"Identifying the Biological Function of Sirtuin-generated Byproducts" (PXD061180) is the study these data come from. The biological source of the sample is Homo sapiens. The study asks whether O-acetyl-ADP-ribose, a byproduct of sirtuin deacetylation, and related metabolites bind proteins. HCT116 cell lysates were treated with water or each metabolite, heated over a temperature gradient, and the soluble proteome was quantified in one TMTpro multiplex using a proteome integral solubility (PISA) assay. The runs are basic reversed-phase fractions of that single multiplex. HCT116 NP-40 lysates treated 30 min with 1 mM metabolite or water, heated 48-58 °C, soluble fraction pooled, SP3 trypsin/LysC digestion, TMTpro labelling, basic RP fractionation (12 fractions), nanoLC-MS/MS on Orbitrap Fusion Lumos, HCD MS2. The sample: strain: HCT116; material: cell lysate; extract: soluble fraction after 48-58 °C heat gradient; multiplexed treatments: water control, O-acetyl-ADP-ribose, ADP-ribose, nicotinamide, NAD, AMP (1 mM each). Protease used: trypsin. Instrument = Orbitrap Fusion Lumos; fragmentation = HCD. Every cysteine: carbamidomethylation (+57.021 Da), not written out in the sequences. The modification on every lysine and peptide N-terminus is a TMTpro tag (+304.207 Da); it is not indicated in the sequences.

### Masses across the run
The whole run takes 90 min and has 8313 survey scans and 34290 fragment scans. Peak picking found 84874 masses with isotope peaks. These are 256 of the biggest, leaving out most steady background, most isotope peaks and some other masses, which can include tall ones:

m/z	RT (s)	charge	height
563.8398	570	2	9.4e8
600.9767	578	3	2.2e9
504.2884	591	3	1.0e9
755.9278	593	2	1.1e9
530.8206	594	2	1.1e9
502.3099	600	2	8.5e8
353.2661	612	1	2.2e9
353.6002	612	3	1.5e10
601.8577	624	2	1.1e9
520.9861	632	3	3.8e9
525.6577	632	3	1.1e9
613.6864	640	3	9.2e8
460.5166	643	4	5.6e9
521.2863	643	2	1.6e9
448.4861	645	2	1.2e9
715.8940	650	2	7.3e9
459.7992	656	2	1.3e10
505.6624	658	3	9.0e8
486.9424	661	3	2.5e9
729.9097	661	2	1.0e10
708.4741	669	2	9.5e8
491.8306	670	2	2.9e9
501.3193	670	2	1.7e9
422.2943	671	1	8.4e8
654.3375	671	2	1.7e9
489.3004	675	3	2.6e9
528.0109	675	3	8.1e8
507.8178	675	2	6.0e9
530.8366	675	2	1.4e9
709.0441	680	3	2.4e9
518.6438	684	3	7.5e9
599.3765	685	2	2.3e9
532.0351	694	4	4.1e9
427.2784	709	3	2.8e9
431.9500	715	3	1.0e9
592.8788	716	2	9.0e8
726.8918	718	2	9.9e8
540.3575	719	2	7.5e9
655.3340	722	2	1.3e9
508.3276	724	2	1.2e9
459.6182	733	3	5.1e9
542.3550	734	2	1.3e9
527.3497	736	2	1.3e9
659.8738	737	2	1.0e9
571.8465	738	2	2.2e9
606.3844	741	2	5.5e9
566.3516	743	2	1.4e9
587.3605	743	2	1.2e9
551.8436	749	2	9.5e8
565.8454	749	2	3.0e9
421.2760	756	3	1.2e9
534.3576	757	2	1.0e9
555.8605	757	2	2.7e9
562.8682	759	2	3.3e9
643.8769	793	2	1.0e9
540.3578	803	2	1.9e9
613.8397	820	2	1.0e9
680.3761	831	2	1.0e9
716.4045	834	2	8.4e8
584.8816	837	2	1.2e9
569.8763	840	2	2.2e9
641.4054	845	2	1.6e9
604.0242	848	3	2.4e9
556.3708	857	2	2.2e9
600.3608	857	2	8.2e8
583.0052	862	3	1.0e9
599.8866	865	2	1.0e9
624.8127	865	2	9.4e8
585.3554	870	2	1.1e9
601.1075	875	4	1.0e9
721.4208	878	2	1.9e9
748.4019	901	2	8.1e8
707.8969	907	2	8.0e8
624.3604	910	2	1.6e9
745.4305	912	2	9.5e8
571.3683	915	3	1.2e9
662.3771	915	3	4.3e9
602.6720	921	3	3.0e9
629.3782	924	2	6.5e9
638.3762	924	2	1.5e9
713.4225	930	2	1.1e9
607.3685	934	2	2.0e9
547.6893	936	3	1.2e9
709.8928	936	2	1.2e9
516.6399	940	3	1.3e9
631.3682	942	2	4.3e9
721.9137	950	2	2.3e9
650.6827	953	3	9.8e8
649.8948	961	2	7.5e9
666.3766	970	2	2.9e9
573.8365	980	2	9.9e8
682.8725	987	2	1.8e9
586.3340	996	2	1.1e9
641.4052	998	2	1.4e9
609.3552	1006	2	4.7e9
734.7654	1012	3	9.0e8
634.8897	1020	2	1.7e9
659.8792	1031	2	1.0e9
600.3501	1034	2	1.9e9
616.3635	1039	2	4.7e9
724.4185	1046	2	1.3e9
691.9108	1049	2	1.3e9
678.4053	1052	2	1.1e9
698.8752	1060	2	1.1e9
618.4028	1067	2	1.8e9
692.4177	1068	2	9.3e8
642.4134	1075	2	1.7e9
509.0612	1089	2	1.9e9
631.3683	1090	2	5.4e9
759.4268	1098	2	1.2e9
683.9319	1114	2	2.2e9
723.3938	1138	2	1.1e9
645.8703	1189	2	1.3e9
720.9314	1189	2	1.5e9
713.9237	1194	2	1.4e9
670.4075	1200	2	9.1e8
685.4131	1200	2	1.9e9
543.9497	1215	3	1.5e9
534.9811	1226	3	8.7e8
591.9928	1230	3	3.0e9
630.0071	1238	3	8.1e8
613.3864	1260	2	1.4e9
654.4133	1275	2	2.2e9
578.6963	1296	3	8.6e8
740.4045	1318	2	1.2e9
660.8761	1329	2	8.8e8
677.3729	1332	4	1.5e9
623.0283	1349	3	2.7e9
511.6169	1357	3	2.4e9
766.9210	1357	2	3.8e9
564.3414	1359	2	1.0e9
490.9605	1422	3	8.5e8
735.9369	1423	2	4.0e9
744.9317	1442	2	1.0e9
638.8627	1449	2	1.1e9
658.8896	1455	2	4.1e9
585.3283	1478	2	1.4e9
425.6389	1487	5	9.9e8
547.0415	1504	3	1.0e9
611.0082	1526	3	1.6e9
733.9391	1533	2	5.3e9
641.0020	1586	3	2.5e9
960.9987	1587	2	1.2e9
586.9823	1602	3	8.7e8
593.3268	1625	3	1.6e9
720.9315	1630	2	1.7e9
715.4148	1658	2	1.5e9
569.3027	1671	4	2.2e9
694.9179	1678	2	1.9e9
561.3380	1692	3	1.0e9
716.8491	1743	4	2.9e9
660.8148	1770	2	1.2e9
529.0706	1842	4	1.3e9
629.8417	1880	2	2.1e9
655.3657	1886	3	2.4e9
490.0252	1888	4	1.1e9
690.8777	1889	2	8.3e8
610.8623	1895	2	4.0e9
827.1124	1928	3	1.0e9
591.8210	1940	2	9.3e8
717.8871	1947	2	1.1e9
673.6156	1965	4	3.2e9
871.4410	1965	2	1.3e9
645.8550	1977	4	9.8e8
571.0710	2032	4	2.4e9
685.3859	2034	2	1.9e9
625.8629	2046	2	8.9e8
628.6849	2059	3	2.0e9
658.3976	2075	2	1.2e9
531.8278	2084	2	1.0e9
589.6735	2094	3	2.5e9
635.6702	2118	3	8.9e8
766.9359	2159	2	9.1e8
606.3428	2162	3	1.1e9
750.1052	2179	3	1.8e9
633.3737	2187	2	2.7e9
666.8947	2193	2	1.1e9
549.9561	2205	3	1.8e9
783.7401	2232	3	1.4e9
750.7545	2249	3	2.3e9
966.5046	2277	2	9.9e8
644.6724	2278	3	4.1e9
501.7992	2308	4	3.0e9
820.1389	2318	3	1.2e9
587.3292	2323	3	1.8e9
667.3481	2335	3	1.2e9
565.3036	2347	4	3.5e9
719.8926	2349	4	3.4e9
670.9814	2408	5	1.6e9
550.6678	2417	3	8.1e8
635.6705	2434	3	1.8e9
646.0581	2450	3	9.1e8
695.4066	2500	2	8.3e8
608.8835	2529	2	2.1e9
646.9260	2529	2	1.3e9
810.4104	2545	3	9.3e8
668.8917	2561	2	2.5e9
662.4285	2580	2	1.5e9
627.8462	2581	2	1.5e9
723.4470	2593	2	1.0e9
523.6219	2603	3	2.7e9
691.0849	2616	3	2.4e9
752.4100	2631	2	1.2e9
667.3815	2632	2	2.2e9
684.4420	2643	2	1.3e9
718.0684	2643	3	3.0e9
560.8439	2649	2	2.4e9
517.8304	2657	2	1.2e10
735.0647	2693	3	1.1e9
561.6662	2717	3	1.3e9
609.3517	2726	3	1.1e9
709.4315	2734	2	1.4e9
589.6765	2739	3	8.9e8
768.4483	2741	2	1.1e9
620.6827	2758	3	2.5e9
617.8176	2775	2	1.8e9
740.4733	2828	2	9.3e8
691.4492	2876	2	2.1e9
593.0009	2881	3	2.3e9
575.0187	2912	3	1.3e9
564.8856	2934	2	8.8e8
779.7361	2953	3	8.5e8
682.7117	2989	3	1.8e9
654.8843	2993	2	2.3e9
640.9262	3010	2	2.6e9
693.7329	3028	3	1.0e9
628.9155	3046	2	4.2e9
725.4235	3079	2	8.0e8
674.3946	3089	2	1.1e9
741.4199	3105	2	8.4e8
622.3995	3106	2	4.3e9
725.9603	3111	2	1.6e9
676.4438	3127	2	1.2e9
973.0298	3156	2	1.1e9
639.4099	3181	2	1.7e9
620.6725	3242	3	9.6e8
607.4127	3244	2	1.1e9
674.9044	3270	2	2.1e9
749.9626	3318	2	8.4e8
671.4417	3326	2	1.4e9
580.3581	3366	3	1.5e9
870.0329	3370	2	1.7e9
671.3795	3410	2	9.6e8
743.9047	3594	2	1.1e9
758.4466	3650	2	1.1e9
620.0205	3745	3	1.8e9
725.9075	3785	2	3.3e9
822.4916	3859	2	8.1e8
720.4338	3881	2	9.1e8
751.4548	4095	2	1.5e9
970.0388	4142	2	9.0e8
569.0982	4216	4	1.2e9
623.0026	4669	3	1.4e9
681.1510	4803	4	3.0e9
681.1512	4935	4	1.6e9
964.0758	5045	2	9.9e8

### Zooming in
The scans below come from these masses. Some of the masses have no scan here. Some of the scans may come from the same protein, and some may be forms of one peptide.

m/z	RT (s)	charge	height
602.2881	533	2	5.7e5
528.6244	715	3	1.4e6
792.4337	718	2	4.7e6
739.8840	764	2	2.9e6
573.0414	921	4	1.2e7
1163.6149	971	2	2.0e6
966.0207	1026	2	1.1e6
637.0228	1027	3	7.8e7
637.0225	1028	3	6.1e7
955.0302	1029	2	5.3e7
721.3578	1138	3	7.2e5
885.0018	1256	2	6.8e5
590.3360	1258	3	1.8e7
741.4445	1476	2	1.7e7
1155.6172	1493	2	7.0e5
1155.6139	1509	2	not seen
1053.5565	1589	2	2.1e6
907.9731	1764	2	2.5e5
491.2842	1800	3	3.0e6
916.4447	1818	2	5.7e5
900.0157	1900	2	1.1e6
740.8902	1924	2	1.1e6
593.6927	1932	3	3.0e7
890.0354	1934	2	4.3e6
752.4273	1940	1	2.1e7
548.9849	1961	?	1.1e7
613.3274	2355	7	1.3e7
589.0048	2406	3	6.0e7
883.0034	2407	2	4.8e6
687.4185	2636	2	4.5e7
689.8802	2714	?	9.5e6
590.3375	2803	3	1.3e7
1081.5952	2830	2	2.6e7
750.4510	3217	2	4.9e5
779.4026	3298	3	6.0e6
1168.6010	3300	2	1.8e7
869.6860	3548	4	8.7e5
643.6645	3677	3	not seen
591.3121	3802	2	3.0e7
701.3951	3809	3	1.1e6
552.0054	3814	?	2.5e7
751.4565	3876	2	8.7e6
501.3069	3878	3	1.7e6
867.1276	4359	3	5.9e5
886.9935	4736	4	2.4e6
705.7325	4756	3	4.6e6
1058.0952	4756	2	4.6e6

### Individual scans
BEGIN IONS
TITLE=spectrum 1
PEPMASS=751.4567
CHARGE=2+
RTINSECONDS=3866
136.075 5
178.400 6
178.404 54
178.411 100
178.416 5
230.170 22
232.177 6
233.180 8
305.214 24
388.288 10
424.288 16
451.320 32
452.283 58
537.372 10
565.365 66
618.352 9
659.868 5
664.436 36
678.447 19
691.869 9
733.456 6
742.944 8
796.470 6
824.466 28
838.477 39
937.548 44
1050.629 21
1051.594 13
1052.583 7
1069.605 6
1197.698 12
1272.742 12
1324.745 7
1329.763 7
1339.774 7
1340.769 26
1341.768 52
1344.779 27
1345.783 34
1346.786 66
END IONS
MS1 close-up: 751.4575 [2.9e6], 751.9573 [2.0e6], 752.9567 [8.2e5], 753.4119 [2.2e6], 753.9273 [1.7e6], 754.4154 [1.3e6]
Ranking: {"FIVCLNK": 0.99}
Source protein: DNA-dependent protein kinase catalytic subunit (PRKDC, P78527)
Peak assignments: y1 at 451.320 | y3 at 678.447 | y4 at 838.477 | y6 at 1050.629 | b1 at 452.283 | b2 at 565.365 | b3 at 664.436 | b4 at 824.466 | b5 at 937.548 | b6 at 1051.594 | a1 at 424.288 | a2 at 537.372 | a4 at 796.470 | parent-NH3(2+) at 742.944 | intact tag at 305.214

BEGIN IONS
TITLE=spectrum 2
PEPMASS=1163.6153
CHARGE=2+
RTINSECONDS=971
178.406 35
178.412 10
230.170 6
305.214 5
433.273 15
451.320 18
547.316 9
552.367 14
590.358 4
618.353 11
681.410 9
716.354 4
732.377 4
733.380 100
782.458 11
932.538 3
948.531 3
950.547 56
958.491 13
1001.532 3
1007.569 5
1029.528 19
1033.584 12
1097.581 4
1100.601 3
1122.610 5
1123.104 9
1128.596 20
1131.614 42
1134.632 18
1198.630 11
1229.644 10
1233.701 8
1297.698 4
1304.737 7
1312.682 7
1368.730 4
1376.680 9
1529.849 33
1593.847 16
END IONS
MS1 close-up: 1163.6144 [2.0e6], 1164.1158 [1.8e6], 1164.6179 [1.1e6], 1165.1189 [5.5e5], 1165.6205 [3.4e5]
Ranking: {"QNADPQAVTM[Oxidation]PATETK": 0.99}
Source protein: Melanoma-associated antigen D2 (MAGED2, Q9UNF1)
Peak assignments: y1 at 451.320 | y2 at 552.367 | y3 at 681.410 | y4 at 782.458 | y6 at 950.547 | y7 at 1097.581 | y8 at 1198.630 | y9 at 1297.698 | y10 at 1368.730 | y12 at 1593.847 | b1 at 433.273 | b2 at 547.316 | b3 at 618.353 | b4 at 733.380 | b6 at 958.491 | b7 at 1029.528 | b8 at 1128.596 | b9 at 1229.644 | b10 at 1376.680 | y6-H2O at 932.538 | y7-CH4SO at 1033.584 | y8-CH4SO at 1134.632 | y9-CH4SO at 1233.701 | y10-CH4SO at 1304.737 | y12-CH4SO at 1529.849 | b4-NH3 at 716.354 | b10-CH4SO at 1312.682 | a3 at 590.358 | a7 at 1001.532 | a8 at 1100.601 | parent-CH4SO(2+) at 1131.614 | intact tag at 305.214

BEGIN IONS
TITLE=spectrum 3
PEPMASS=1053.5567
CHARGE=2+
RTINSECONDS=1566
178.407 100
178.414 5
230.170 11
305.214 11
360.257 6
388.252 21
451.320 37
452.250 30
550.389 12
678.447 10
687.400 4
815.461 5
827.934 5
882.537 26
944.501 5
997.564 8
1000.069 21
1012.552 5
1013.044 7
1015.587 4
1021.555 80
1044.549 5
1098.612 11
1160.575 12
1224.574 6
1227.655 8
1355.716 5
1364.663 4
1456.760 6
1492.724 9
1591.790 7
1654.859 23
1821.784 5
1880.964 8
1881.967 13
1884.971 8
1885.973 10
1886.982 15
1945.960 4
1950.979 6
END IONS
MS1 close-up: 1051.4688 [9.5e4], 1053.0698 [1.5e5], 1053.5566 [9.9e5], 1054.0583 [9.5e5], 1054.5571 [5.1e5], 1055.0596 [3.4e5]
Ranking: {"M[Oxidation]PTTQETDGFQVK": 0.99}
Source protein: SWI/SNF-related matrix-associated actin-dependent regulator of chromatin subfamily D member 2 (SMARCD2, Q92925)
Peak assignments: y1 at 451.320 | y2 at 550.389 | y3 at 678.447 | y5 at 882.537 | y6 at 997.564 | y7 at 1098.612 | y8 at 1227.655 | y9 at 1355.716 | y10 at 1456.760 | y12 at 1654.859 | y12(2+) at 827.934 | b1 at 452.250 | b8 at 1224.574 | b4-CH4SO at 687.400 | b5-CH4SO at 815.461 | b6-CH4SO at 944.501 | b8-CH4SO at 1160.575 | b10-CH4SO at 1364.663 | b11-CH4SO at 1492.724 | b12-CH4SO at 1591.790 | parent-CH4SO(2+) at 1021.555 | parent-H2O(2+) at 1044.549 | intact tag at 305.214

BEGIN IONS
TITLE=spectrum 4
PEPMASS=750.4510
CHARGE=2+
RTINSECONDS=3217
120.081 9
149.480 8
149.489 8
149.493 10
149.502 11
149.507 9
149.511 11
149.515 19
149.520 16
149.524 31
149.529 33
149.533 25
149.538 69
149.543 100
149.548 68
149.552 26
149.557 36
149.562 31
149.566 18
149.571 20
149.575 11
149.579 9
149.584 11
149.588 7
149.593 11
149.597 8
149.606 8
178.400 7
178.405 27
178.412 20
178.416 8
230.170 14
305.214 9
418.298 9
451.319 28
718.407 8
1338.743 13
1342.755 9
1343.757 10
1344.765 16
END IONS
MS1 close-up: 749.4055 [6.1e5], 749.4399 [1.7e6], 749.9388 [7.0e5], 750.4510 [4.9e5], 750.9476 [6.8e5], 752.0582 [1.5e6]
Ranking: no reliable match

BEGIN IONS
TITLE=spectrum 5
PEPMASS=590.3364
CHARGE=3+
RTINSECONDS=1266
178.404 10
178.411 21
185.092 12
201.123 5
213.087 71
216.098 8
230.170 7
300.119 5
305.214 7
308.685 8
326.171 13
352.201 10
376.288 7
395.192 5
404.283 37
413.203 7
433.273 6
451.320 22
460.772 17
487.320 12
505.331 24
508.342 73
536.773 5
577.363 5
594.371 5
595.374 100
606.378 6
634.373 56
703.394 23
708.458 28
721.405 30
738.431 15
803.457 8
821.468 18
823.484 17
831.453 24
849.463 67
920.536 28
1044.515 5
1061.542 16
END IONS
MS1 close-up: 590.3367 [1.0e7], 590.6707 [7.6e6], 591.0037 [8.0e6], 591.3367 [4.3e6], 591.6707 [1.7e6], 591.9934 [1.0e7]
Ranking: {"VTESQPDLSGK": 0.99}
Source protein: Translation initiation factor eIF2B subunit alpha (EIF2B1, Q14232)
Peak assignments: y1 at 451.320 | y2 at 508.342 | y3 at 595.374 | y4 at 708.458 | y5 at 823.484 | y6 at 920.536 | y6(2+) at 460.772 | b1 at 404.283 | b2 at 505.331 | b3 at 634.373 | b4 at 721.405 | b5 at 849.463 | b7 at 1061.542 | y3-H2O at 577.363 | b2-H2O at 487.320 | b4-H2O at 703.394 | b5-H2O at 831.453 | b7-NH3 at 1044.515 | a1 at 376.288 | a3 at 606.378 | a5 at 821.468 | int. PD-CO at 185.092 | int. LS at 201.123 | int. PD at 213.087 | int. SQ at 216.098 | int. PDL at 326.171 | int. PDLS at 413.203 | intact tag at 305.214

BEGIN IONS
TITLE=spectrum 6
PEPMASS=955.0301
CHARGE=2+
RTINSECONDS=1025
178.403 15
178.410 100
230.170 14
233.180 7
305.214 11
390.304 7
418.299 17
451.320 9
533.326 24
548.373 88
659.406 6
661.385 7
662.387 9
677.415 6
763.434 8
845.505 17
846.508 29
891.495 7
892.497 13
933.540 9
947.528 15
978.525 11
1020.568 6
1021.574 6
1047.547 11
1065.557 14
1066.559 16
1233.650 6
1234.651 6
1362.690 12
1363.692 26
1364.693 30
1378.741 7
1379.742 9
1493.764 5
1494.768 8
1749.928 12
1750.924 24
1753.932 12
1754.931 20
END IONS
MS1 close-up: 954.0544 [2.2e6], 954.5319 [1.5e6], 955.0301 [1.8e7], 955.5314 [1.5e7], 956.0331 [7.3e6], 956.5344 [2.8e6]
Ranking: {"IDGATQSSPAEPK": 0.99}
Source protein: Leucine-rich repeat flightless-interacting protein 1 (LRRFIP1, Q32MZ4)
Peak assignments: y1 at 451.320 | y2 at 548.373 | y3 at 677.415 | y5 at 845.505 | b1 at 418.299 | b2 at 533.326 | b4 at 661.385 | y3-H2O at 659.406 | a1 at 390.304 | intact tag at 305.214

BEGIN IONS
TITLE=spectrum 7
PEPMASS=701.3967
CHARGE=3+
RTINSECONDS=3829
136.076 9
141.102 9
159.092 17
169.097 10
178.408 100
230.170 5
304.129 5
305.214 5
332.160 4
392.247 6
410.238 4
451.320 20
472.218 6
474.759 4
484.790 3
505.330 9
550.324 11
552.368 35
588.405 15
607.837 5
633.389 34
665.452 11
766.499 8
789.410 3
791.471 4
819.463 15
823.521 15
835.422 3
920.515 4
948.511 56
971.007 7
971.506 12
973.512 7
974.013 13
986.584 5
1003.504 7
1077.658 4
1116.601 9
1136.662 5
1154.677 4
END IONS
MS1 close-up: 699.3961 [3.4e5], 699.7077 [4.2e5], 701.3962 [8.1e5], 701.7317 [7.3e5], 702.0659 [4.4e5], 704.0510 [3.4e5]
Ranking: {"SLQWEPAYGTLTK": 0.99}
Source protein: Rap guanine nucleotide exchange factor 6 (RAPGEF6, Q8TEU7)
Peak assignments: y1 at 451.320 | y2 at 552.368 | y3 at 665.452 | y4 at 766.499 | y5 at 823.521 | y6 at 986.584 | y8 at 1154.677 | b1 at 392.247 | b2 at 505.330 | b3 at 633.389 | b4 at 819.463 | b5 at 948.511 | b7 at 1116.601 | y6-H2O(2+) at 484.790 | y8-H2O at 1136.662 | a4 at 791.471 | a5 at 920.515 | int. PA-CO at 141.102 | int. PA at 169.097 | int. PAY at 332.160 | imm Y at 136.076 | imm W at 159.092 | intact tag at 305.214

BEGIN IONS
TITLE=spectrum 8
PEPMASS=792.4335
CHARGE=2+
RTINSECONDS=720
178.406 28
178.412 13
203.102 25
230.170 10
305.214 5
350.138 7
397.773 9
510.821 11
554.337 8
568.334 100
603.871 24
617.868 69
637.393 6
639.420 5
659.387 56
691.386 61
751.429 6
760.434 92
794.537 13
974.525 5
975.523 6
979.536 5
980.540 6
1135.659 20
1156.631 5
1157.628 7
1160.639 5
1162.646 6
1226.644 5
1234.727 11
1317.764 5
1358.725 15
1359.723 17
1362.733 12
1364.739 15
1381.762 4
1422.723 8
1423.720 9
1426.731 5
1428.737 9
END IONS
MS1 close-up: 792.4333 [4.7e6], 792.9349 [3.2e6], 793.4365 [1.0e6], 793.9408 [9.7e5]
Ranking: {"GKPEDVM[Oxidation]PS": 0.99}
Source protein: Ubiquitin domain-containing protein UBFD1 (UBFD1, O14562)
Peak assignments: y2 at 203.102 | y3 at 350.138 | b2 at 794.537 | b4(2+) at 510.821 | b5 at 1135.659 | b5(2+) at 568.334 | b6 at 1234.727 | b6(2+) at 617.868 | b7 at 1381.762 | b7(2+) at 691.386 | b7-CH4SO at 1317.764 | b7-NH3 at 1364.739 | parent-CH4SO(2+) at 760.434 | intact tag at 305.214

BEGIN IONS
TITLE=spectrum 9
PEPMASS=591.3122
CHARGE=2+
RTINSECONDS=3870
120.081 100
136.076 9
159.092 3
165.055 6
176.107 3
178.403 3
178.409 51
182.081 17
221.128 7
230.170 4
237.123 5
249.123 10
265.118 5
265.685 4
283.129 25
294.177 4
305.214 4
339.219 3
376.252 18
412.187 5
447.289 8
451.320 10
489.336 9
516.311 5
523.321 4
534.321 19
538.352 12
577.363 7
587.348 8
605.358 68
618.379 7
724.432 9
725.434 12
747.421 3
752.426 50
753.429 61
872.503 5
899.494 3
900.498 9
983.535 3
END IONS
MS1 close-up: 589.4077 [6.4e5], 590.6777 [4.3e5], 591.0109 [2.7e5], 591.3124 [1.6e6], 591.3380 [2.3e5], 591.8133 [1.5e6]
Ranking: {"AASAFFTY": 0.99}
Source protein: Cytosolic acyl coenzyme A thioester hydrolase (ACOT7, O00154)
Peak assignments: y1 at 182.081 | y2 at 283.129 | b1 at 376.252 | b2 at 447.289 | b3 at 534.321 | b4 at 605.358 | b5 at 752.426 | b6 at 899.494 | y2-H2O at 265.118 | y3-H2O at 412.187 | b3-H2O at 516.311 | b4-H2O at 587.348 | a4 at 577.363 | a5 at 724.432 | int. FT-CO at 221.128 | int. FT at 249.123 | imm F at 120.081 | imm Y at 136.076 | intact tag at 305.214

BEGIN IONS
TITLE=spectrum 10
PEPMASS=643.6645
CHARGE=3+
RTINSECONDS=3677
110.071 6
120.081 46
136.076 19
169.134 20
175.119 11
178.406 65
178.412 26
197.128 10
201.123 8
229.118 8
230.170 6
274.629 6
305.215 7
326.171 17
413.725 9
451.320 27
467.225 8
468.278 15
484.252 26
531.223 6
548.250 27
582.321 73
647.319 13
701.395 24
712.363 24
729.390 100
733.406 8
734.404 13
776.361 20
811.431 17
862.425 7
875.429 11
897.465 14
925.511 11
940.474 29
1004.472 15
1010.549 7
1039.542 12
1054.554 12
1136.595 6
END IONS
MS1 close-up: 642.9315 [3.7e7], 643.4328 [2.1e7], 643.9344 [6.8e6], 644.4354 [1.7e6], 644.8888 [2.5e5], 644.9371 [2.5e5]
Ranking: {"YNFPVEVEVPM[Oxidation]ER": 0.99}
Source protein: DNA-dependent protein kinase catalytic subunit (PRKDC, P78527)
Peak assignments: y1 at 175.119 | y4 at 548.250 | y4(2+) at 274.629 | y5 at 647.319 | y6 at 776.361 | y7 at 875.429 | y8 at 1004.472 | b1 at 468.278 | b2 at 582.321 | b3 at 729.390 | b5 at 925.511 | b6 at 1054.554 | y4-CH4SO at 484.252 | y4-NH3 at 531.223 | y7-CH4SO at 811.431 | y8-CH4SO at 940.474 | y9-CH4SO at 1039.542 | b3-NH3 at 712.363 | b7-NH3 at 1136.595 | a3 at 701.395 | int. PV-CO at 169.134 | int. PV at 197.128 | int. VE-CO at 201.123 | int. VE at 229.118 | int. PVE at 326.171 | imm F at 120.081 | imm Y at 136.076 | intact tag at 305.215

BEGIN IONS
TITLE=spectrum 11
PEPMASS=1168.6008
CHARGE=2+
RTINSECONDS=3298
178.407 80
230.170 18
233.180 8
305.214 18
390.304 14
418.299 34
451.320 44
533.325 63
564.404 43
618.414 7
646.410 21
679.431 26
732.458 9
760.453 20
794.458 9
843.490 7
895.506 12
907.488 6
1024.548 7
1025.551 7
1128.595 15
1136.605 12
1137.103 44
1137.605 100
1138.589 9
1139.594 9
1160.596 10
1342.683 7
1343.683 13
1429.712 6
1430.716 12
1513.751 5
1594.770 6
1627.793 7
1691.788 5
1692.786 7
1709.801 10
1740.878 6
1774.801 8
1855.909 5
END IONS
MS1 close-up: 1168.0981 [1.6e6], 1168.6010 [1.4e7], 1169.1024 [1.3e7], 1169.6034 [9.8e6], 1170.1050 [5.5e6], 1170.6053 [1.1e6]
Ranking: {"IDINM[Oxidation]SGFNETDDLK": 0.99}
Source protein: Plastin-3 (PLS3, P13797)
Peak assignments: y1 at 451.320 | y2 at 564.404 | y3 at 679.431 | y4 at 794.458 | y5 at 895.506 | y6 at 1024.548 | y7 at 1138.589 | y9 at 1342.683 | y10 at 1429.712 | b1 at 418.299 | b2 at 533.325 | b3 at 646.410 | b4 at 760.453 | b5 at 907.488 | b5-CH4SO at 843.490 | a1 at 390.304 | a3 at 618.414 | a4 at 732.458 | parent-CH4SO(2+) at 1136.605 | intact tag at 305.214 | y6 isotope at 1025.551 | y7 isotope at 1139.594

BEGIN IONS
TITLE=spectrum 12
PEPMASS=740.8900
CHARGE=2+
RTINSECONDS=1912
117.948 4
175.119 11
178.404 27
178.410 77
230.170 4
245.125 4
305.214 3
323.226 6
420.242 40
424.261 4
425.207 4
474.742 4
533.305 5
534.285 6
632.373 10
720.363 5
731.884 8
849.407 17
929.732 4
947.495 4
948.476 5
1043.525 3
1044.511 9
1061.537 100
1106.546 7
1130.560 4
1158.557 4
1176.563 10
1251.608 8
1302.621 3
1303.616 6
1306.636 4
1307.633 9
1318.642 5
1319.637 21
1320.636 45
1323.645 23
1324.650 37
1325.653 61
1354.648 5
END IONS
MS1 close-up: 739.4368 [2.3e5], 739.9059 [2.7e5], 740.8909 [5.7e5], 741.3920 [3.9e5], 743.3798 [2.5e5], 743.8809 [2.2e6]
Ranking: {"N[Deamidated]NWEVSALSR": 0.99}
Source protein: DNA-dependent protein kinase catalytic subunit (PRKDC, P78527)
Peak assignments: y1 at 175.119 | y5 at 533.305 | y6 at 632.373 | y8 at 947.495 | y9 at 1061.537 | b1 at 420.242 | b2 at 534.285 | b3 at 720.363 | b4 at 849.407 | b5 at 948.476 | b7 at 1106.546 | y2-NH3 at 245.125 | y9-H2O at 1043.525 | y9-NH3 at 1044.511 | parent-H2O(2+) at 731.884 | intact tag at 305.214

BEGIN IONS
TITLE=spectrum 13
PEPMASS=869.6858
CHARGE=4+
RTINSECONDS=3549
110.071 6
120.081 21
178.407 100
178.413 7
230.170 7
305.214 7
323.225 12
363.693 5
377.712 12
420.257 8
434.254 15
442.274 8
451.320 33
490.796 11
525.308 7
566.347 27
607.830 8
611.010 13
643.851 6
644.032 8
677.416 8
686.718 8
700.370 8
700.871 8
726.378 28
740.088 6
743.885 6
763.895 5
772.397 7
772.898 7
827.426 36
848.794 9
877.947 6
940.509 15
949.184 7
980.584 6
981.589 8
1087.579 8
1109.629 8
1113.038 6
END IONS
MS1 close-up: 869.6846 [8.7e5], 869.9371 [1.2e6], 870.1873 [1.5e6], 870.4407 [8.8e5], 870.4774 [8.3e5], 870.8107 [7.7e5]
Ranking: {"HTGPGLLSM[Oxidation]ANSGPNTNGSQFFLTCDK": 0.99}
Source protein: Peptidyl-prolyl cis-trans isomerase E (PPIE, Q9UNP9)
Peak assignments: y1 at 451.320 | y2 at 566.347 | y3 at 726.378 | y3(2+) at 363.693 | y4 at 827.426 | y5 at 940.509 | y6 at 1087.579 | b1 at 442.274 | b5(2+) at 377.712 | b6(2+) at 434.254 | b7 at 980.584 | b7(2+) at 490.796 | b9(2+) at 607.830 | b11(2+) at 700.370 | b12(2+) at 743.885 | b13(2+) at 772.397 | b15(2+) at 877.947 | b2-H2O at 525.308 | b20-NH3(2+) at 1113.038 | imm H at 110.071 | imm F at 120.081 | intact tag at 305.214 | b11(2+) isotope at 700.871 | b13(2+) isotope at 772.898

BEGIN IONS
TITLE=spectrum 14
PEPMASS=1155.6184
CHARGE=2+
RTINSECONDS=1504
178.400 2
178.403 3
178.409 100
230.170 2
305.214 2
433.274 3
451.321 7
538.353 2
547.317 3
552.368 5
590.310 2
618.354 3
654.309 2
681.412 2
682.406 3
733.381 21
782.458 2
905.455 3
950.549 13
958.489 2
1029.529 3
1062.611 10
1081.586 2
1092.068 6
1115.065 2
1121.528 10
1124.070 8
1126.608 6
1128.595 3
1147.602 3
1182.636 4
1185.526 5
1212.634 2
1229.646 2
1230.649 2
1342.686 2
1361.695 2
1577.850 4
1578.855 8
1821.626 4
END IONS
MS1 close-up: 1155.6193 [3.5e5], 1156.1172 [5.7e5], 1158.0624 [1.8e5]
Relative to scan 2, this peptide measures about 15.99 Da lighter. Shared peaks include scan 2's b7, b8, b9, y1, y2, y3, y4 and y6. Moved by the same mass: that scan's y7 to 1081.586, y8 to 1182.636, y12 to 1577.850.
Ranking: {"QNADPQAVTMPATETK": 0.99}
Source protein: Melanoma-associated antigen D2 (MAGED2, Q9UNF1)
Peak assignments: y1 at 451.321 | y2 at 552.368 | y3 at 681.412 | y4 at 782.458 | y6 at 950.549 | y7 at 1081.586 | y8 at 1182.636 | y12 at 1577.850 | b1 at 433.274 | b2 at 547.317 | b3 at 618.354 | b4 at 733.381 | b6 at 958.489 | b7 at 1029.529 | b8 at 1128.595 | b9 at 1229.646 | b10-H2O at 1342.686 | intact tag at 305.214 | b9 isotope at 1230.649 | y12 isotope at 1578.855

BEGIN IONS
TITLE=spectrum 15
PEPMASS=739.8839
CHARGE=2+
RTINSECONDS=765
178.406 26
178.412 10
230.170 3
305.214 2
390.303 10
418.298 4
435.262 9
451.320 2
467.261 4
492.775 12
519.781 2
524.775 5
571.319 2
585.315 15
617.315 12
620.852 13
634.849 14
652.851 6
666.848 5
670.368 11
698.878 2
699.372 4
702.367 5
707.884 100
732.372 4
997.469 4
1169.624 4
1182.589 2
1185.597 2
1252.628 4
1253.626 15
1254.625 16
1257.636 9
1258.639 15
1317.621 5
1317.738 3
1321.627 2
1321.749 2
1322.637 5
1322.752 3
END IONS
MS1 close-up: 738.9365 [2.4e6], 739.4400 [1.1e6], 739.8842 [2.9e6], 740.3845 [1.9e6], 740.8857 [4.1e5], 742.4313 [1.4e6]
Ranking: {"IM[Oxidation]RPDDANVAG": 0.85}
Source protein: Cytosolic acyl coenzyme A thioester hydrolase (ACOT7, O00154)
Peak assignments: b1 at 418.298 | b5(2+) at 467.261 | b6(2+) at 524.775 | b8(2+) at 617.315 | b9(2+) at 666.848 | b10(2+) at 702.367 | y10-CH4SO at 997.469 | b8-CH4SO at 1169.624 | a1 at 390.303 | parent-CH4SO(2+) at 707.884 | intact tag at 305.214

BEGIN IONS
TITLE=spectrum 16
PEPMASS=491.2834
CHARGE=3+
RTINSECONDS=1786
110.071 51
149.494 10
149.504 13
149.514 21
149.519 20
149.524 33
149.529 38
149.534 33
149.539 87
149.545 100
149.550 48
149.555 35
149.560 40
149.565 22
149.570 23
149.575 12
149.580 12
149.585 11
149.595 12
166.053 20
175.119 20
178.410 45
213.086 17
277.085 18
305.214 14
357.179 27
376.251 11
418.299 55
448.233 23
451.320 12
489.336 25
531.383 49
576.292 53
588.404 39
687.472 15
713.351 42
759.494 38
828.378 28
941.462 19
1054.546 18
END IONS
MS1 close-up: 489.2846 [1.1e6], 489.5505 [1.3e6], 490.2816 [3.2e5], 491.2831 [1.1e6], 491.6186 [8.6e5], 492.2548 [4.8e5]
Ranking: {"LLLDHQCLR": 0.99}
Source protein: Homocysteine-responsive endoplasmic reticulum-resident ubiquitin-like domain member 1 protein (HERPUD1, Q15011)
Peak assignments: y1 at 175.119 | y3 at 448.233 | y4 at 576.292 | y5 at 713.351 | y5(2+) at 357.179 | y6 at 828.378 | y7 at 941.462 | y8 at 1054.546 | b1 at 418.299 | b2 at 531.383 | b4 at 759.494 | imm H at 110.071 | intact tag at 305.214

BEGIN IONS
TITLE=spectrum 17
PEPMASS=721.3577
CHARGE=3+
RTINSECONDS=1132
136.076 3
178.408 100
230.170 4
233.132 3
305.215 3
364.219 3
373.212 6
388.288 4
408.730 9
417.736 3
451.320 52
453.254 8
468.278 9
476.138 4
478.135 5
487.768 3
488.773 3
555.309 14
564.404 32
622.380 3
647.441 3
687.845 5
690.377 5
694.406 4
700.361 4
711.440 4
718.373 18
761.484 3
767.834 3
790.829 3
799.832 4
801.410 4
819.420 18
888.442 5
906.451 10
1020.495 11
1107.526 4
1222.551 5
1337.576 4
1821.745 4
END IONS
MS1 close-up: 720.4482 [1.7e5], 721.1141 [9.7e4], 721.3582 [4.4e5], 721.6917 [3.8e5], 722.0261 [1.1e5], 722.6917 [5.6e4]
Ranking: {"YSYTSNSDDNM[Oxidation]LK": 0.99}
Source protein: BTB/POZ domain-containing adapter for CUL3-mediated RhoA degradation protein 3 (KCTD10, Q9H3F6)
Peak assignments: y1 at 451.320 | y2 at 564.404 | y3 at 711.440 | b1 at 468.278 | b2 at 555.309 | b3 at 718.373 | b4 at 819.420 | b5 at 906.451 | b6 at 1020.495 | b7 at 1107.526 | b8 at 1222.551 | b9 at 1337.576 | y3-CH4SO at 647.441 | y3-NH3 at 694.406 | y4-CH4SO at 761.484 | b3-H2O at 700.361 | b4-H2O at 801.410 | b5-H2O at 888.442 | a3 at 690.377 | imm Y at 136.076 | intact tag at 305.215

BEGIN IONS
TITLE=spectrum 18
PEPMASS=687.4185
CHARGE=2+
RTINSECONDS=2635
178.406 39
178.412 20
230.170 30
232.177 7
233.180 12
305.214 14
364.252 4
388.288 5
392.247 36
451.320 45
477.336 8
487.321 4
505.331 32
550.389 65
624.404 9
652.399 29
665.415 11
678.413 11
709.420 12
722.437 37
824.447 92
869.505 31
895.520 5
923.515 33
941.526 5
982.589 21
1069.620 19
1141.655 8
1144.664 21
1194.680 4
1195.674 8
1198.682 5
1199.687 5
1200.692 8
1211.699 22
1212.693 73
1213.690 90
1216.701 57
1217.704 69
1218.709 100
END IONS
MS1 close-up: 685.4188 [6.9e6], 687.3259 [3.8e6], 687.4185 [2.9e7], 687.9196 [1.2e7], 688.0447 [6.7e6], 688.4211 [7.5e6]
Ranking: {"SLFGDVK": 0.99}
Source protein: Melanoma-associated antigen D2 (MAGED2, Q9UNF1)
Peak assignments: y1 at 451.320 | y2 at 550.389 | y3 at 665.415 | y4 at 722.437 | y5 at 869.505 | y6 at 982.589 | b1 at 392.247 | b2 at 505.331 | b3 at 652.399 | b4 at 709.420 | b5 at 824.447 | b6 at 923.515 | b2-H2O at 487.321 | a1 at 364.252 | a2 at 477.336 | a3 at 624.404 | a6 at 895.520 | parent-H2O(2+) at 678.413 | intact tag at 305.214

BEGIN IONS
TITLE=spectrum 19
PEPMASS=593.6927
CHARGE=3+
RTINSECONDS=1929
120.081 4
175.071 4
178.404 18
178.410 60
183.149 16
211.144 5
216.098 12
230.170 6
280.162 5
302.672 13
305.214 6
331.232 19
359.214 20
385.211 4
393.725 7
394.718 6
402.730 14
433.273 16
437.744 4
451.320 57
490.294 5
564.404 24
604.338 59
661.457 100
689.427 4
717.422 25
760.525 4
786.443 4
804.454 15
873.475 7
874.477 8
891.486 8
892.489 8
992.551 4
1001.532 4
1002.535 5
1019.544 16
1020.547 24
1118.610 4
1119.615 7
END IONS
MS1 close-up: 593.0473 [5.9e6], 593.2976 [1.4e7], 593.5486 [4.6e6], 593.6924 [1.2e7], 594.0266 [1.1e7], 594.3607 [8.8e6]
Ranking: {"QGNLSSQVPLK": 0.99}
Source protein: DNA-dependent protein kinase catalytic subunit (PRKDC, P78527)
Peak assignments: y1 at 451.320 | y2 at 564.404 | y3 at 661.457 | y3(2+) at 331.232 | y4 at 760.525 | b1 at 433.273 | b2 at 490.294 | b3 at 604.338 | b4 at 717.422 | b5 at 804.454 | b6 at 891.486 | b7 at 1019.544 | b8 at 1118.610 | b5-H2O at 786.443 | b6-H2O at 873.475 | b7-H2O at 1001.532 | a4 at 689.427 | int. SS at 175.071 | int. PL-CO at 183.149 | int. PL at 211.144 | int. SQ at 216.098 | intact tag at 305.214 | b6-H2O isotope at 874.477 | b6 isotope at 892.489 | b7-H2O isotope at 1002.535

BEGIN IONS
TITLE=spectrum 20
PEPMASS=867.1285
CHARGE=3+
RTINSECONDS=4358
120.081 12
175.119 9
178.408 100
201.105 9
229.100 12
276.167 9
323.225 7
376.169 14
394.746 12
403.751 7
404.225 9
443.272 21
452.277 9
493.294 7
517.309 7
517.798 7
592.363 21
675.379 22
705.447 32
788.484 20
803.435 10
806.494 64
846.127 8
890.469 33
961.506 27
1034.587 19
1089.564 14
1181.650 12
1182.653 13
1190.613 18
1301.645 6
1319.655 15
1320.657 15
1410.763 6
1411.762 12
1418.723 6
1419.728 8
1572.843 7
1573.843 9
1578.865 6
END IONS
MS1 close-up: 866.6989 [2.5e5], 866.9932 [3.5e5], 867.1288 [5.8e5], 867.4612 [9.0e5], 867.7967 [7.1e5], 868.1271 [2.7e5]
Ranking: {"STVLTPMFVETQASQGTLQTR": 0.99}
Source protein: DNA-dependent protein kinase catalytic subunit (PRKDC, P78527)
Peak assignments: y1 at 175.119 | y2 at 276.167 | y3 at 404.225 | y4 at 517.309 | y6 at 675.379 | y7 at 803.435 | y8 at 890.469 | y9 at 961.506 | y10 at 1089.564 | y11 at 1190.613 | y12 at 1319.655 | y13 at 1418.723 | b2 at 493.294 | b3 at 592.363 | b4 at 705.447 | b5 at 806.494 | b7 at 1034.587 | b8 at 1181.650 | y12-H2O at 1301.645 | b5-H2O at 788.484 | int. PM-CO at 201.105 | int. PM at 229.100 | int. PMF at 376.169 | imm F at 120.081 | b8 isotope at 1182.653 | y12 isotope at 1320.657 | y13 isotope at 1419.728

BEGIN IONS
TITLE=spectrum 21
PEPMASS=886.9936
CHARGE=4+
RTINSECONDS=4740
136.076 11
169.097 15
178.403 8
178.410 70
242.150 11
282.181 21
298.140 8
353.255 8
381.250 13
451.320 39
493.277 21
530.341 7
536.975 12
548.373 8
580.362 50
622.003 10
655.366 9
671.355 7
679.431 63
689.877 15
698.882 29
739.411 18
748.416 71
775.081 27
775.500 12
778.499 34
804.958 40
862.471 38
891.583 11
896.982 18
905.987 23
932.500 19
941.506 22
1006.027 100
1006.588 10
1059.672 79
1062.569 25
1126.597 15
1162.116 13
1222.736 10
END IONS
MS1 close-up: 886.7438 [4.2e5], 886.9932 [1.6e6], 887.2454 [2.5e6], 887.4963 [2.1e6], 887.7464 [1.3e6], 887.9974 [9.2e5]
Ranking: {"KEEENASVIDSAELQAYPALVVEK": 0.99}
Source protein: DNA-dependent protein kinase catalytic subunit (PRKDC, P78527)
Peak assignments: y1 at 451.320 | y2 at 580.362 | y3 at 679.431 | y4 at 778.499 | y5 at 891.583 | y7 at 1059.672 | y7(2+) at 530.341 | y8 at 1222.736 | b6(2+) at 655.366 | b7(2+) at 698.882 | b8(2+) at 748.416 | b9(2+) at 804.958 | b10(2+) at 862.471 | b11(2+) at 905.987 | b12(2+) at 941.506 | b13(2+) at 1006.027 | b14(2+) at 1062.569 | b15(2+) at 1126.597 | b16(2+) at 1162.116 | b7-H2O(2+) at 689.877 | b8-H2O(2+) at 739.411 | b11-H2O(2+) at 896.982 | b12-H2O(2+) at 932.500 | int. PA at 169.097 | int. LQ at 242.150 | int. PAL at 282.181 | int. PALV at 381.250 | imm Y at 136.076

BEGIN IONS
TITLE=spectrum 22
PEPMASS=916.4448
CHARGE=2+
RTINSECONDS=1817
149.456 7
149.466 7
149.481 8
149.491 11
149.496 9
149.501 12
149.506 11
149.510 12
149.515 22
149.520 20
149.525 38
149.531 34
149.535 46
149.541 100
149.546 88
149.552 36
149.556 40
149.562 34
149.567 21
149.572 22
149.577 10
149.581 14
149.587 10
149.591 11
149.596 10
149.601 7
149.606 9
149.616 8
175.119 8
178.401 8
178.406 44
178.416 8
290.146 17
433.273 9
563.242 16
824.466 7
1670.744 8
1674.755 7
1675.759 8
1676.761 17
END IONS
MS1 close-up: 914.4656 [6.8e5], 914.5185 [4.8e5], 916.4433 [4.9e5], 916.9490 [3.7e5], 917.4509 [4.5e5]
Ranking: {"QMFLTQTDTGDDR": 0.90}
Source protein: DNA-dependent protein kinase catalytic subunit (PRKDC, P78527)
Peak assignments: y1 at 175.119 | y2 at 290.146 | y5 at 563.242 | b1 at 433.273 | b4 at 824.466

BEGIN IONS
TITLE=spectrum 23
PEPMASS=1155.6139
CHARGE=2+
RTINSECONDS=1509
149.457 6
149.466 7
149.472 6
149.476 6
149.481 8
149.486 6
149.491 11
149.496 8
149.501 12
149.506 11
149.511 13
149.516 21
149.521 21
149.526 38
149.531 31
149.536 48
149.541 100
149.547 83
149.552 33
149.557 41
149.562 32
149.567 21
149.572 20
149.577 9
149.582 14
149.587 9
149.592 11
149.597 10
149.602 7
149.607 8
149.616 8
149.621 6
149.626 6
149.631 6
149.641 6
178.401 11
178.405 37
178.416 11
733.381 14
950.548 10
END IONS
Ranking: {"QNADPQAVTMPATETK": 0.60}
Source protein: Melanoma-associated antigen D2 (MAGED2, Q9UNF1), if the peptide is right
Peak assignments: y6 at 950.548 | b4 at 733.381

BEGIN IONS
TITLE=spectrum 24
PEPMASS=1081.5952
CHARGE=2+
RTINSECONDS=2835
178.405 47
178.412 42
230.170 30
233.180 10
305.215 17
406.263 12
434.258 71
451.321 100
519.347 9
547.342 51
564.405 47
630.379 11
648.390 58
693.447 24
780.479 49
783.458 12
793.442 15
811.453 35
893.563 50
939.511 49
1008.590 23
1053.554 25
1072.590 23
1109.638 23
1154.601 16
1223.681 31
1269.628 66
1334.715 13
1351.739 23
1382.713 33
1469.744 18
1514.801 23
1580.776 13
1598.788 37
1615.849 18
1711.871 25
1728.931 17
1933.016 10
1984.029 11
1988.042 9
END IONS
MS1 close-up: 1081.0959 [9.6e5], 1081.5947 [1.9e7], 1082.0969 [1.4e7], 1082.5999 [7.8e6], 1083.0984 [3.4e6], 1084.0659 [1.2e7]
Ranking: {"ELTYQNTDLSEIK": 0.99}
Source protein: Leucine-rich repeat flightless-interacting protein 1 (LRRFIP1, Q32MZ4)
Peak assignments: y1 at 451.321 | y2 at 564.405 | y3 at 693.447 | y4 at 780.479 | y5 at 893.563 | y6 at 1008.590 | y7 at 1109.638 | y8 at 1223.681 | y9 at 1351.739 | y10 at 1514.801 | y11 at 1615.849 | y12 at 1728.931 | b1 at 434.258 | b2 at 547.342 | b3 at 648.390 | b4 at 811.453 | b5 at 939.511 | b6 at 1053.554 | b7 at 1154.601 | b8 at 1269.628 | b9 at 1382.713 | b10 at 1469.744 | b11 at 1598.788 | b12 at 1711.871 | y9-NH3 at 1334.715 | b3-H2O at 630.379 | b4-H2O at 793.442 | b11-H2O at 1580.776 | a1 at 406.263 | a2 at 519.347 | a4 at 783.458 | parent-H2O(2+) at 1072.590 | intact tag at 305.215

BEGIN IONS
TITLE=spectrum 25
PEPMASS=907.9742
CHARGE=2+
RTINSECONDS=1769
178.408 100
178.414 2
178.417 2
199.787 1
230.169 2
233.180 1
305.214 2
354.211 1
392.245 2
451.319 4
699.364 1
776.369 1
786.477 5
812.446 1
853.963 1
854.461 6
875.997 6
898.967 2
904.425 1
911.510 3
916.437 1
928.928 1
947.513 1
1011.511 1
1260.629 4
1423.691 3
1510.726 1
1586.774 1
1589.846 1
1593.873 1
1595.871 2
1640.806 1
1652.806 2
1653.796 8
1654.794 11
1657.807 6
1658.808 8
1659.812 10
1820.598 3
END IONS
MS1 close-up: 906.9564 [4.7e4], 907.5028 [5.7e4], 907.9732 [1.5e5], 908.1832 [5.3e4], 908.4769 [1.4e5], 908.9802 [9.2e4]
Ranking: {"SYGSLVQSACSPVR": 0.90}
Source protein: LysM and putative peptidoglycan-binding domain-containing protein 1 (LYSMD1, Q96S90)
Peak assignments: y7 at 776.369 | y8 at 904.425 | y12 at 1260.629 | y13 at 1423.691 | b1 at 392.245 | b4 at 699.364 | b5 at 812.446 | b6 at 911.510 | b13 at 1640.806 | y3-NH3 at 354.211 | parent-H2O(2+) at 898.967 | intact tag at 305.214

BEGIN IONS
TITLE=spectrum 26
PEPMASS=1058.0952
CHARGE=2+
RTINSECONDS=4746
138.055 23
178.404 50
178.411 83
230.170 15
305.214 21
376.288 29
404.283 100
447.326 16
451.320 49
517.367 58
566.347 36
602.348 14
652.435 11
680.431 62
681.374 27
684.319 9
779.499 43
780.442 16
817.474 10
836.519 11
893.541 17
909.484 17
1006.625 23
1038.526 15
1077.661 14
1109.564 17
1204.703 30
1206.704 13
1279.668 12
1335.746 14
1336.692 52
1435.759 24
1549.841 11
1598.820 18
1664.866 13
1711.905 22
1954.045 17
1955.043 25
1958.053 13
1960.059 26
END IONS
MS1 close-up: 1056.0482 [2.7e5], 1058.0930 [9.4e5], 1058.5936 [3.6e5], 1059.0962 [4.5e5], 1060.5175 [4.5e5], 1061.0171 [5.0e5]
Ranking: {"VLYVGGLAEEVDDK": 0.99}
Source protein: Peptidyl-prolyl cis-trans isomerase E (PPIE, Q9UNP9)
Peak assignments: y1 at 451.320 | y2 at 566.347 | y3 at 681.374 | y4 at 780.442 | y5 at 909.484 | y6 at 1038.526 | y7 at 1109.564 | y9 at 1279.668 | y10 at 1336.692 | y11 at 1435.759 | y12 at 1598.820 | y13 at 1711.905 | b1 at 404.283 | b2 at 517.367 | b3 at 680.431 | b4 at 779.499 | b5 at 836.519 | b6 at 893.541 | b7 at 1006.625 | b8 at 1077.661 | b9 at 1206.704 | b10 at 1335.746 | b12 at 1549.841 | b13 at 1664.866 | a1 at 376.288 | a3 at 652.435 | intact tag at 305.214

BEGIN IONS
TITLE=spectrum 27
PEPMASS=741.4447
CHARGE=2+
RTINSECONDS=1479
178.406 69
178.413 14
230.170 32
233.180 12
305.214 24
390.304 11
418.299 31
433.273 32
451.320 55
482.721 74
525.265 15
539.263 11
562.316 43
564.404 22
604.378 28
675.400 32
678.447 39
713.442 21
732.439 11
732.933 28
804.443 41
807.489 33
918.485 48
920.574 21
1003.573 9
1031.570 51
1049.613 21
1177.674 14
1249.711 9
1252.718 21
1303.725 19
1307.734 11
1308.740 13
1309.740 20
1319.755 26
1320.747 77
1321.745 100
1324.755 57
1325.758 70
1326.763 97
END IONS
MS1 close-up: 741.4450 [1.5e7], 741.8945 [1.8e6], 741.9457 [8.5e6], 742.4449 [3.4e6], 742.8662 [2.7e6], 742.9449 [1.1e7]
Ranking: {"QEIENLK": 0.90, "QELENLK": 0.10}
Source protein: Coiled-coil domain-containing protein 93 (CCDC93, Q567U6) (or a close relative)
Peak assignments (top candidate): y1 at 451.320 | y2 at 564.404 | y3 at 678.447 | y4 at 807.489 | y5 at 920.574 | y6 at 1049.613 | b1 at 433.273 | b2 at 562.316 | b3 at 675.400 | b4 at 804.443 | b5 at 918.485 | b6 at 1031.570 | a6 at 1003.573 | parent-H2O(2+) at 732.439 | parent-NH3(2+) at 732.933 | intact tag at 305.214

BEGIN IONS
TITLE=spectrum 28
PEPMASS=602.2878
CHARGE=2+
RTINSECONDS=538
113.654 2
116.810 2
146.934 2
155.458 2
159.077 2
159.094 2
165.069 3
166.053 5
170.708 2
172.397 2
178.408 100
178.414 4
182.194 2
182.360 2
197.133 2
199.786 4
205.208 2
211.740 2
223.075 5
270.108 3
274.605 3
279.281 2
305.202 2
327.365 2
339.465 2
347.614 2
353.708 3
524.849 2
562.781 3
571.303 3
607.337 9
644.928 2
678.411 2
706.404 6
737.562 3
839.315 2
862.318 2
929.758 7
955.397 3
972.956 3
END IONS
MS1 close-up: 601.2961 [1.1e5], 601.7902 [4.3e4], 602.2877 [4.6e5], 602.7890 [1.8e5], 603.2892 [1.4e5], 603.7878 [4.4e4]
Ranking: not identified

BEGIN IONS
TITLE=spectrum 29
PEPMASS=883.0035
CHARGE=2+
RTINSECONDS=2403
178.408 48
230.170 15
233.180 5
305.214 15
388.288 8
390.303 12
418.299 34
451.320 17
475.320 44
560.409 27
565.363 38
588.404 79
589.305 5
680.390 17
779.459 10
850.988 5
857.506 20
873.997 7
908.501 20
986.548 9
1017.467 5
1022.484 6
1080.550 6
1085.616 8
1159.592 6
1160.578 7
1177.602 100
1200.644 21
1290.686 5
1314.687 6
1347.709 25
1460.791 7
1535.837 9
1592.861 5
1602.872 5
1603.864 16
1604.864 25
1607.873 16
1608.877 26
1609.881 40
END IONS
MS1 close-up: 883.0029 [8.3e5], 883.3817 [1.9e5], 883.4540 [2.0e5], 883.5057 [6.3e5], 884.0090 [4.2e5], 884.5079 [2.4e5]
Ranking: {"LGLPGDEVDNK": 0.99}
Source protein: DNA-dependent protein kinase catalytic subunit (PRKDC, P78527)
Peak assignments: y1 at 451.320 | y2 at 565.363 | y3 at 680.390 | y4 at 779.459 | y5 at 908.501 | y7 at 1080.550 | y8 at 1177.602 | y8(2+) at 589.305 | y9 at 1290.686 | y10 at 1347.709 | b1 at 418.299 | b2 at 475.320 | b3 at 588.404 | b6 at 857.506 | b7 at 986.548 | b8 at 1085.616 | b9 at 1200.644 | b10 at 1314.687 | y8-H2O at 1159.592 | y8-NH3 at 1160.578 | a1 at 390.303 | a3 at 560.409 | parent-H2O(2+) at 873.997 | intact tag at 305.214

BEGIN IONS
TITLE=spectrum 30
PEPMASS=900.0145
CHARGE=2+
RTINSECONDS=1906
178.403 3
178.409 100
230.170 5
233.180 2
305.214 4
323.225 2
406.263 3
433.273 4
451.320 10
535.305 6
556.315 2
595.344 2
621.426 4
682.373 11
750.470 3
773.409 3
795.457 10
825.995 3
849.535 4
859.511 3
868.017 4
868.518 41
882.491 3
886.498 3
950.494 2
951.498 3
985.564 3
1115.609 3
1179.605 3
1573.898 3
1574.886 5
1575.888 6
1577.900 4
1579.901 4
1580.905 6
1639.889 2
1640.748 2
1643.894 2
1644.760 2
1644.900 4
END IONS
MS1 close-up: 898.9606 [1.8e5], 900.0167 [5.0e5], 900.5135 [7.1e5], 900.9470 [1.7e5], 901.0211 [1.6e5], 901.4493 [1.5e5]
Ranking: {"QM[Oxidation]EQIVEGIK": 0.85, "M[Oxidation]ELQQVEGLK": 0.05}
Source protein: Coiled-coil domain-containing protein 93 (CCDC93, Q567U6)
Peak assignments (top candidate): y1 at 451.320 | y3 at 621.426 | y4 at 750.470 | y5 at 849.535 | b1 at 433.273 | b5 at 950.494 | b4-CH4SO at 773.409 | b5-CH4SO at 886.498 | b6-CH4SO at 985.564 | parent-CH4SO(2+) at 868.017 | intact tag at 305.214

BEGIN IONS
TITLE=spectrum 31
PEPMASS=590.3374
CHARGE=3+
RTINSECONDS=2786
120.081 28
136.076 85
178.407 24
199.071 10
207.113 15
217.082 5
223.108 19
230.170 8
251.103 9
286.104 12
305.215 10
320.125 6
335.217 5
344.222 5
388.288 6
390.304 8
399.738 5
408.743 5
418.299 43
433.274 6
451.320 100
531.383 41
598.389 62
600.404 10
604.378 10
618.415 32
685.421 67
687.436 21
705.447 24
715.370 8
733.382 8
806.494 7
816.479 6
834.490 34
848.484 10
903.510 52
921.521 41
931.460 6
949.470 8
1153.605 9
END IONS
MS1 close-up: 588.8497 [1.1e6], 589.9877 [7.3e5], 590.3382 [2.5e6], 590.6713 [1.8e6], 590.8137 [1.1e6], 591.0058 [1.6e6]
Ranking: {"IISSESYSFK": 0.99}
Source protein: DNA-dependent protein kinase catalytic subunit (PRKDC, P78527)
Peak assignments: y1 at 451.320 | y2 at 598.389 | y3 at 685.421 | y4 at 848.484 | b1 at 418.299 | b2 at 531.383 | b3 at 618.415 | b4 at 705.447 | b5 at 834.490 | b6 at 921.521 | b3-H2O at 600.404 | b4-H2O at 687.436 | b5-H2O at 816.479 | b6-H2O at 903.510 | b8-H2O at 1153.605 | a1 at 390.304 | a5 at 806.494 | int. SE-H2O at 199.071 | int. SE at 217.082 | int. SY-CO at 223.108 | int. SY at 251.103 | imm F at 120.081 | imm Y at 136.076 | intact tag at 305.215

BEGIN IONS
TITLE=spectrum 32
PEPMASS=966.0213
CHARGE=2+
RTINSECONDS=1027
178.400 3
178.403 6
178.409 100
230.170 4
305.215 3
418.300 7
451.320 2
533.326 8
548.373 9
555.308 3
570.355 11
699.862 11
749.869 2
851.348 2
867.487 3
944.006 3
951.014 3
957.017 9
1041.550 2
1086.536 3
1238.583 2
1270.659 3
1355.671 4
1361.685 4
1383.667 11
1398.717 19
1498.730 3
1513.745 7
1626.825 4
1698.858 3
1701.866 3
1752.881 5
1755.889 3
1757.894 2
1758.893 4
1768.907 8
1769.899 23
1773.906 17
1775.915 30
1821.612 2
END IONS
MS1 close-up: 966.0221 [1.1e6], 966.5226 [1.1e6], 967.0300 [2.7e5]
Against scan 6, the neutral mass is about 21.98 Da heavier. The peaks in common include that scan's b1, b2, y1 and y2. Moved by the same mass: that scan's y5 to 867.487.
Ranking: {"IDGATQSSPAEPK, carrying a sodium ion in place of a proton (+21.982 Da) at an undetermined site": 0.90}
Source protein: Leucine-rich repeat flightless-interacting protein 1 (LRRFIP1, Q32MZ4)
Peak assignments: y1 at 451.320 | y2 at 548.373 | y5 at 867.487 | y7 at 1041.550 | y9 at 1270.659 | y11 at 1398.717 | y11(2+) at 699.862 | y12 at 1513.745 | b1 at 418.300 | b2 at 533.326 | b11 at 1383.667 | a11 at 1355.671 | parent-H2O(2+) at 957.017 | intact tag at 305.215

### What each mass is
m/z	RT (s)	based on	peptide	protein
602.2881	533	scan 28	no label	-
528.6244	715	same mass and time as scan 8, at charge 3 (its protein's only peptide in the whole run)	GKPEDVM[Oxidation]PS	UBFD1 (rests on one peptide)
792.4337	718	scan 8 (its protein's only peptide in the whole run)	GKPEDVM[Oxidation]PS	UBFD1 (rests on one peptide)
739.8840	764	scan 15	IM[Oxidation]RPDDANVAG	ACOT7
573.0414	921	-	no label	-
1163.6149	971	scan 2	QNADPQAVTM[Oxidation]PATETK	MAGED2
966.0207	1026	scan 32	IDGATQSSPAEPK with a sodium ion in place of a proton (+21.982 Da) (unlocalised)	LRRFIP1
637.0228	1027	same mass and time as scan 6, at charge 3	IDGATQSSPAEPK	LRRFIP1
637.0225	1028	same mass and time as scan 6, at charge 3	IDGATQSSPAEPK	LRRFIP1
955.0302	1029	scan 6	IDGATQSSPAEPK	LRRFIP1
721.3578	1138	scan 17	YSYTSNSDDNM[Oxidation]LK	KCTD10
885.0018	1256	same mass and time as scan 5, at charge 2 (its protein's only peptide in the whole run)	VTESQPDLSGK	EIF2B1 (rests on one peptide)
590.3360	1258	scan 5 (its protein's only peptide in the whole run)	VTESQPDLSGK	EIF2B1 (rests on one peptide)
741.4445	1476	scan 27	QEIENLK	CCDC93 (or a close relative)
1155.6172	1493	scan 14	QNADPQAVTMPATETK	MAGED2
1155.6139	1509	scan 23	QNADPQAVTMPATETK (uncertain)	MAGED2, if the peptide is right
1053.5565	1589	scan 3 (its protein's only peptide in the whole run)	M[Oxidation]PTTQETDGFQVK	SMARCD2 (rests on one peptide)
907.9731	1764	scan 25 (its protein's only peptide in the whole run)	SYGSLVQSACSPVR	LYSMD1 (rests on one peptide)
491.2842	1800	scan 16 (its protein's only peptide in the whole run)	LLLDHQCLR	HERPUD1 (rests on one peptide)
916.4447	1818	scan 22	QMFLTQTDTGDDR	PRKDC
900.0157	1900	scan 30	QM[Oxidation]EQIVEGIK	CCDC93
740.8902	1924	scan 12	N[Deamidated]NWEVSALSR	PRKDC
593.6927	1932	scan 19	QGNLSSQVPLK	PRKDC
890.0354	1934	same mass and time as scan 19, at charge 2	QGNLSSQVPLK	PRKDC
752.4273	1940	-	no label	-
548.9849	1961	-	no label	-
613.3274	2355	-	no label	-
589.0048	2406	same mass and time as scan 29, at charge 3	LGLPGDEVDNK	PRKDC
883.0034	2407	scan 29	LGLPGDEVDNK	PRKDC
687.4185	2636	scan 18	SLFGDVK	MAGED2
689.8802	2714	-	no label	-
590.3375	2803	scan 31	IISSESYSFK	PRKDC
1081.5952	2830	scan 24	ELTYQNTDLSEIK	LRRFIP1
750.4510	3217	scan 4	no label	-
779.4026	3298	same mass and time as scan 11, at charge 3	IDINM[Oxidation]SGFNETDDLK	PLS3
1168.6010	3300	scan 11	IDINM[Oxidation]SGFNETDDLK	PLS3
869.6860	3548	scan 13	HTGPGLLSM[Oxidation]ANSGPNTNGSQFFLTCDK	PPIE
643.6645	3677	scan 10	YNFPVEVEVPM[Oxidation]ER	PRKDC
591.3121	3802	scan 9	AASAFFTY	ACOT7
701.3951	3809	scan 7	SLQWEPAYGTLTK	RAPGEF6
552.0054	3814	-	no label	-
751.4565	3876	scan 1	FIVCLNK	PRKDC
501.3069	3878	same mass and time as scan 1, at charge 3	FIVCLNK	PRKDC
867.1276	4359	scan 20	STVLTPMFVETQASQGTLQTR	PRKDC
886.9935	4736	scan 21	KEEENASVIDSAELQAYPALVVEK	PRKDC
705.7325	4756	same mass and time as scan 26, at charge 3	VLYVGGLAEEVDDK	PPIE
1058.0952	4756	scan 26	VLYVGGLAEEVDDK	PPIE

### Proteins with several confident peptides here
- Scans 1, 10, 12, 19, 20, 21, 22, 29 and 31: 9 peptides of DNA-dependent protein kinase catalytic subunit (PRKDC, P78527). These scans cover residues 394-406, 811-820, 1988-2000, 2360-2366, 2599-2619, 2705-2715, 3148-3158, 3426-3449 and 3534-3543 of its 4128 residues.
- Scans 2, 14 and 18: 2 peptides of Melanoma-associated antigen D2 (MAGED2, Q9UNF1). These scans cover residues 109-124 and 407-413 of its 606 residues. Scan 23 may belong here too.
- Scans 6, 24 and 32: 2 peptides of Leucine-rich repeat flightless-interacting protein 1 (LRRFIP1, Q32MZ4). These scans cover residues 594-606 and 707-719 of its 808 residues.
- Scans 9 and 15: 2 peptides of Cytosolic acyl coenzyme A thioester hydrolase (ACOT7, O00154). These scans cover residues 59-69 and 325-332 of its 380 residues.
- Scans 13 and 26: 2 peptides of Peptidyl-prolyl cis-trans isomerase E (PPIE, Q9UNP9). These scans cover residues 7-20 and 228-254 of its 301 residues.
- Scans 27 and 30: 2 peptides of Coiled-coil domain-containing protein 93 (CCDC93, Q567U6). These scans cover residues 416-422 and 562-571 of its 631 residues. 1 of the peptides could also come from a close relative.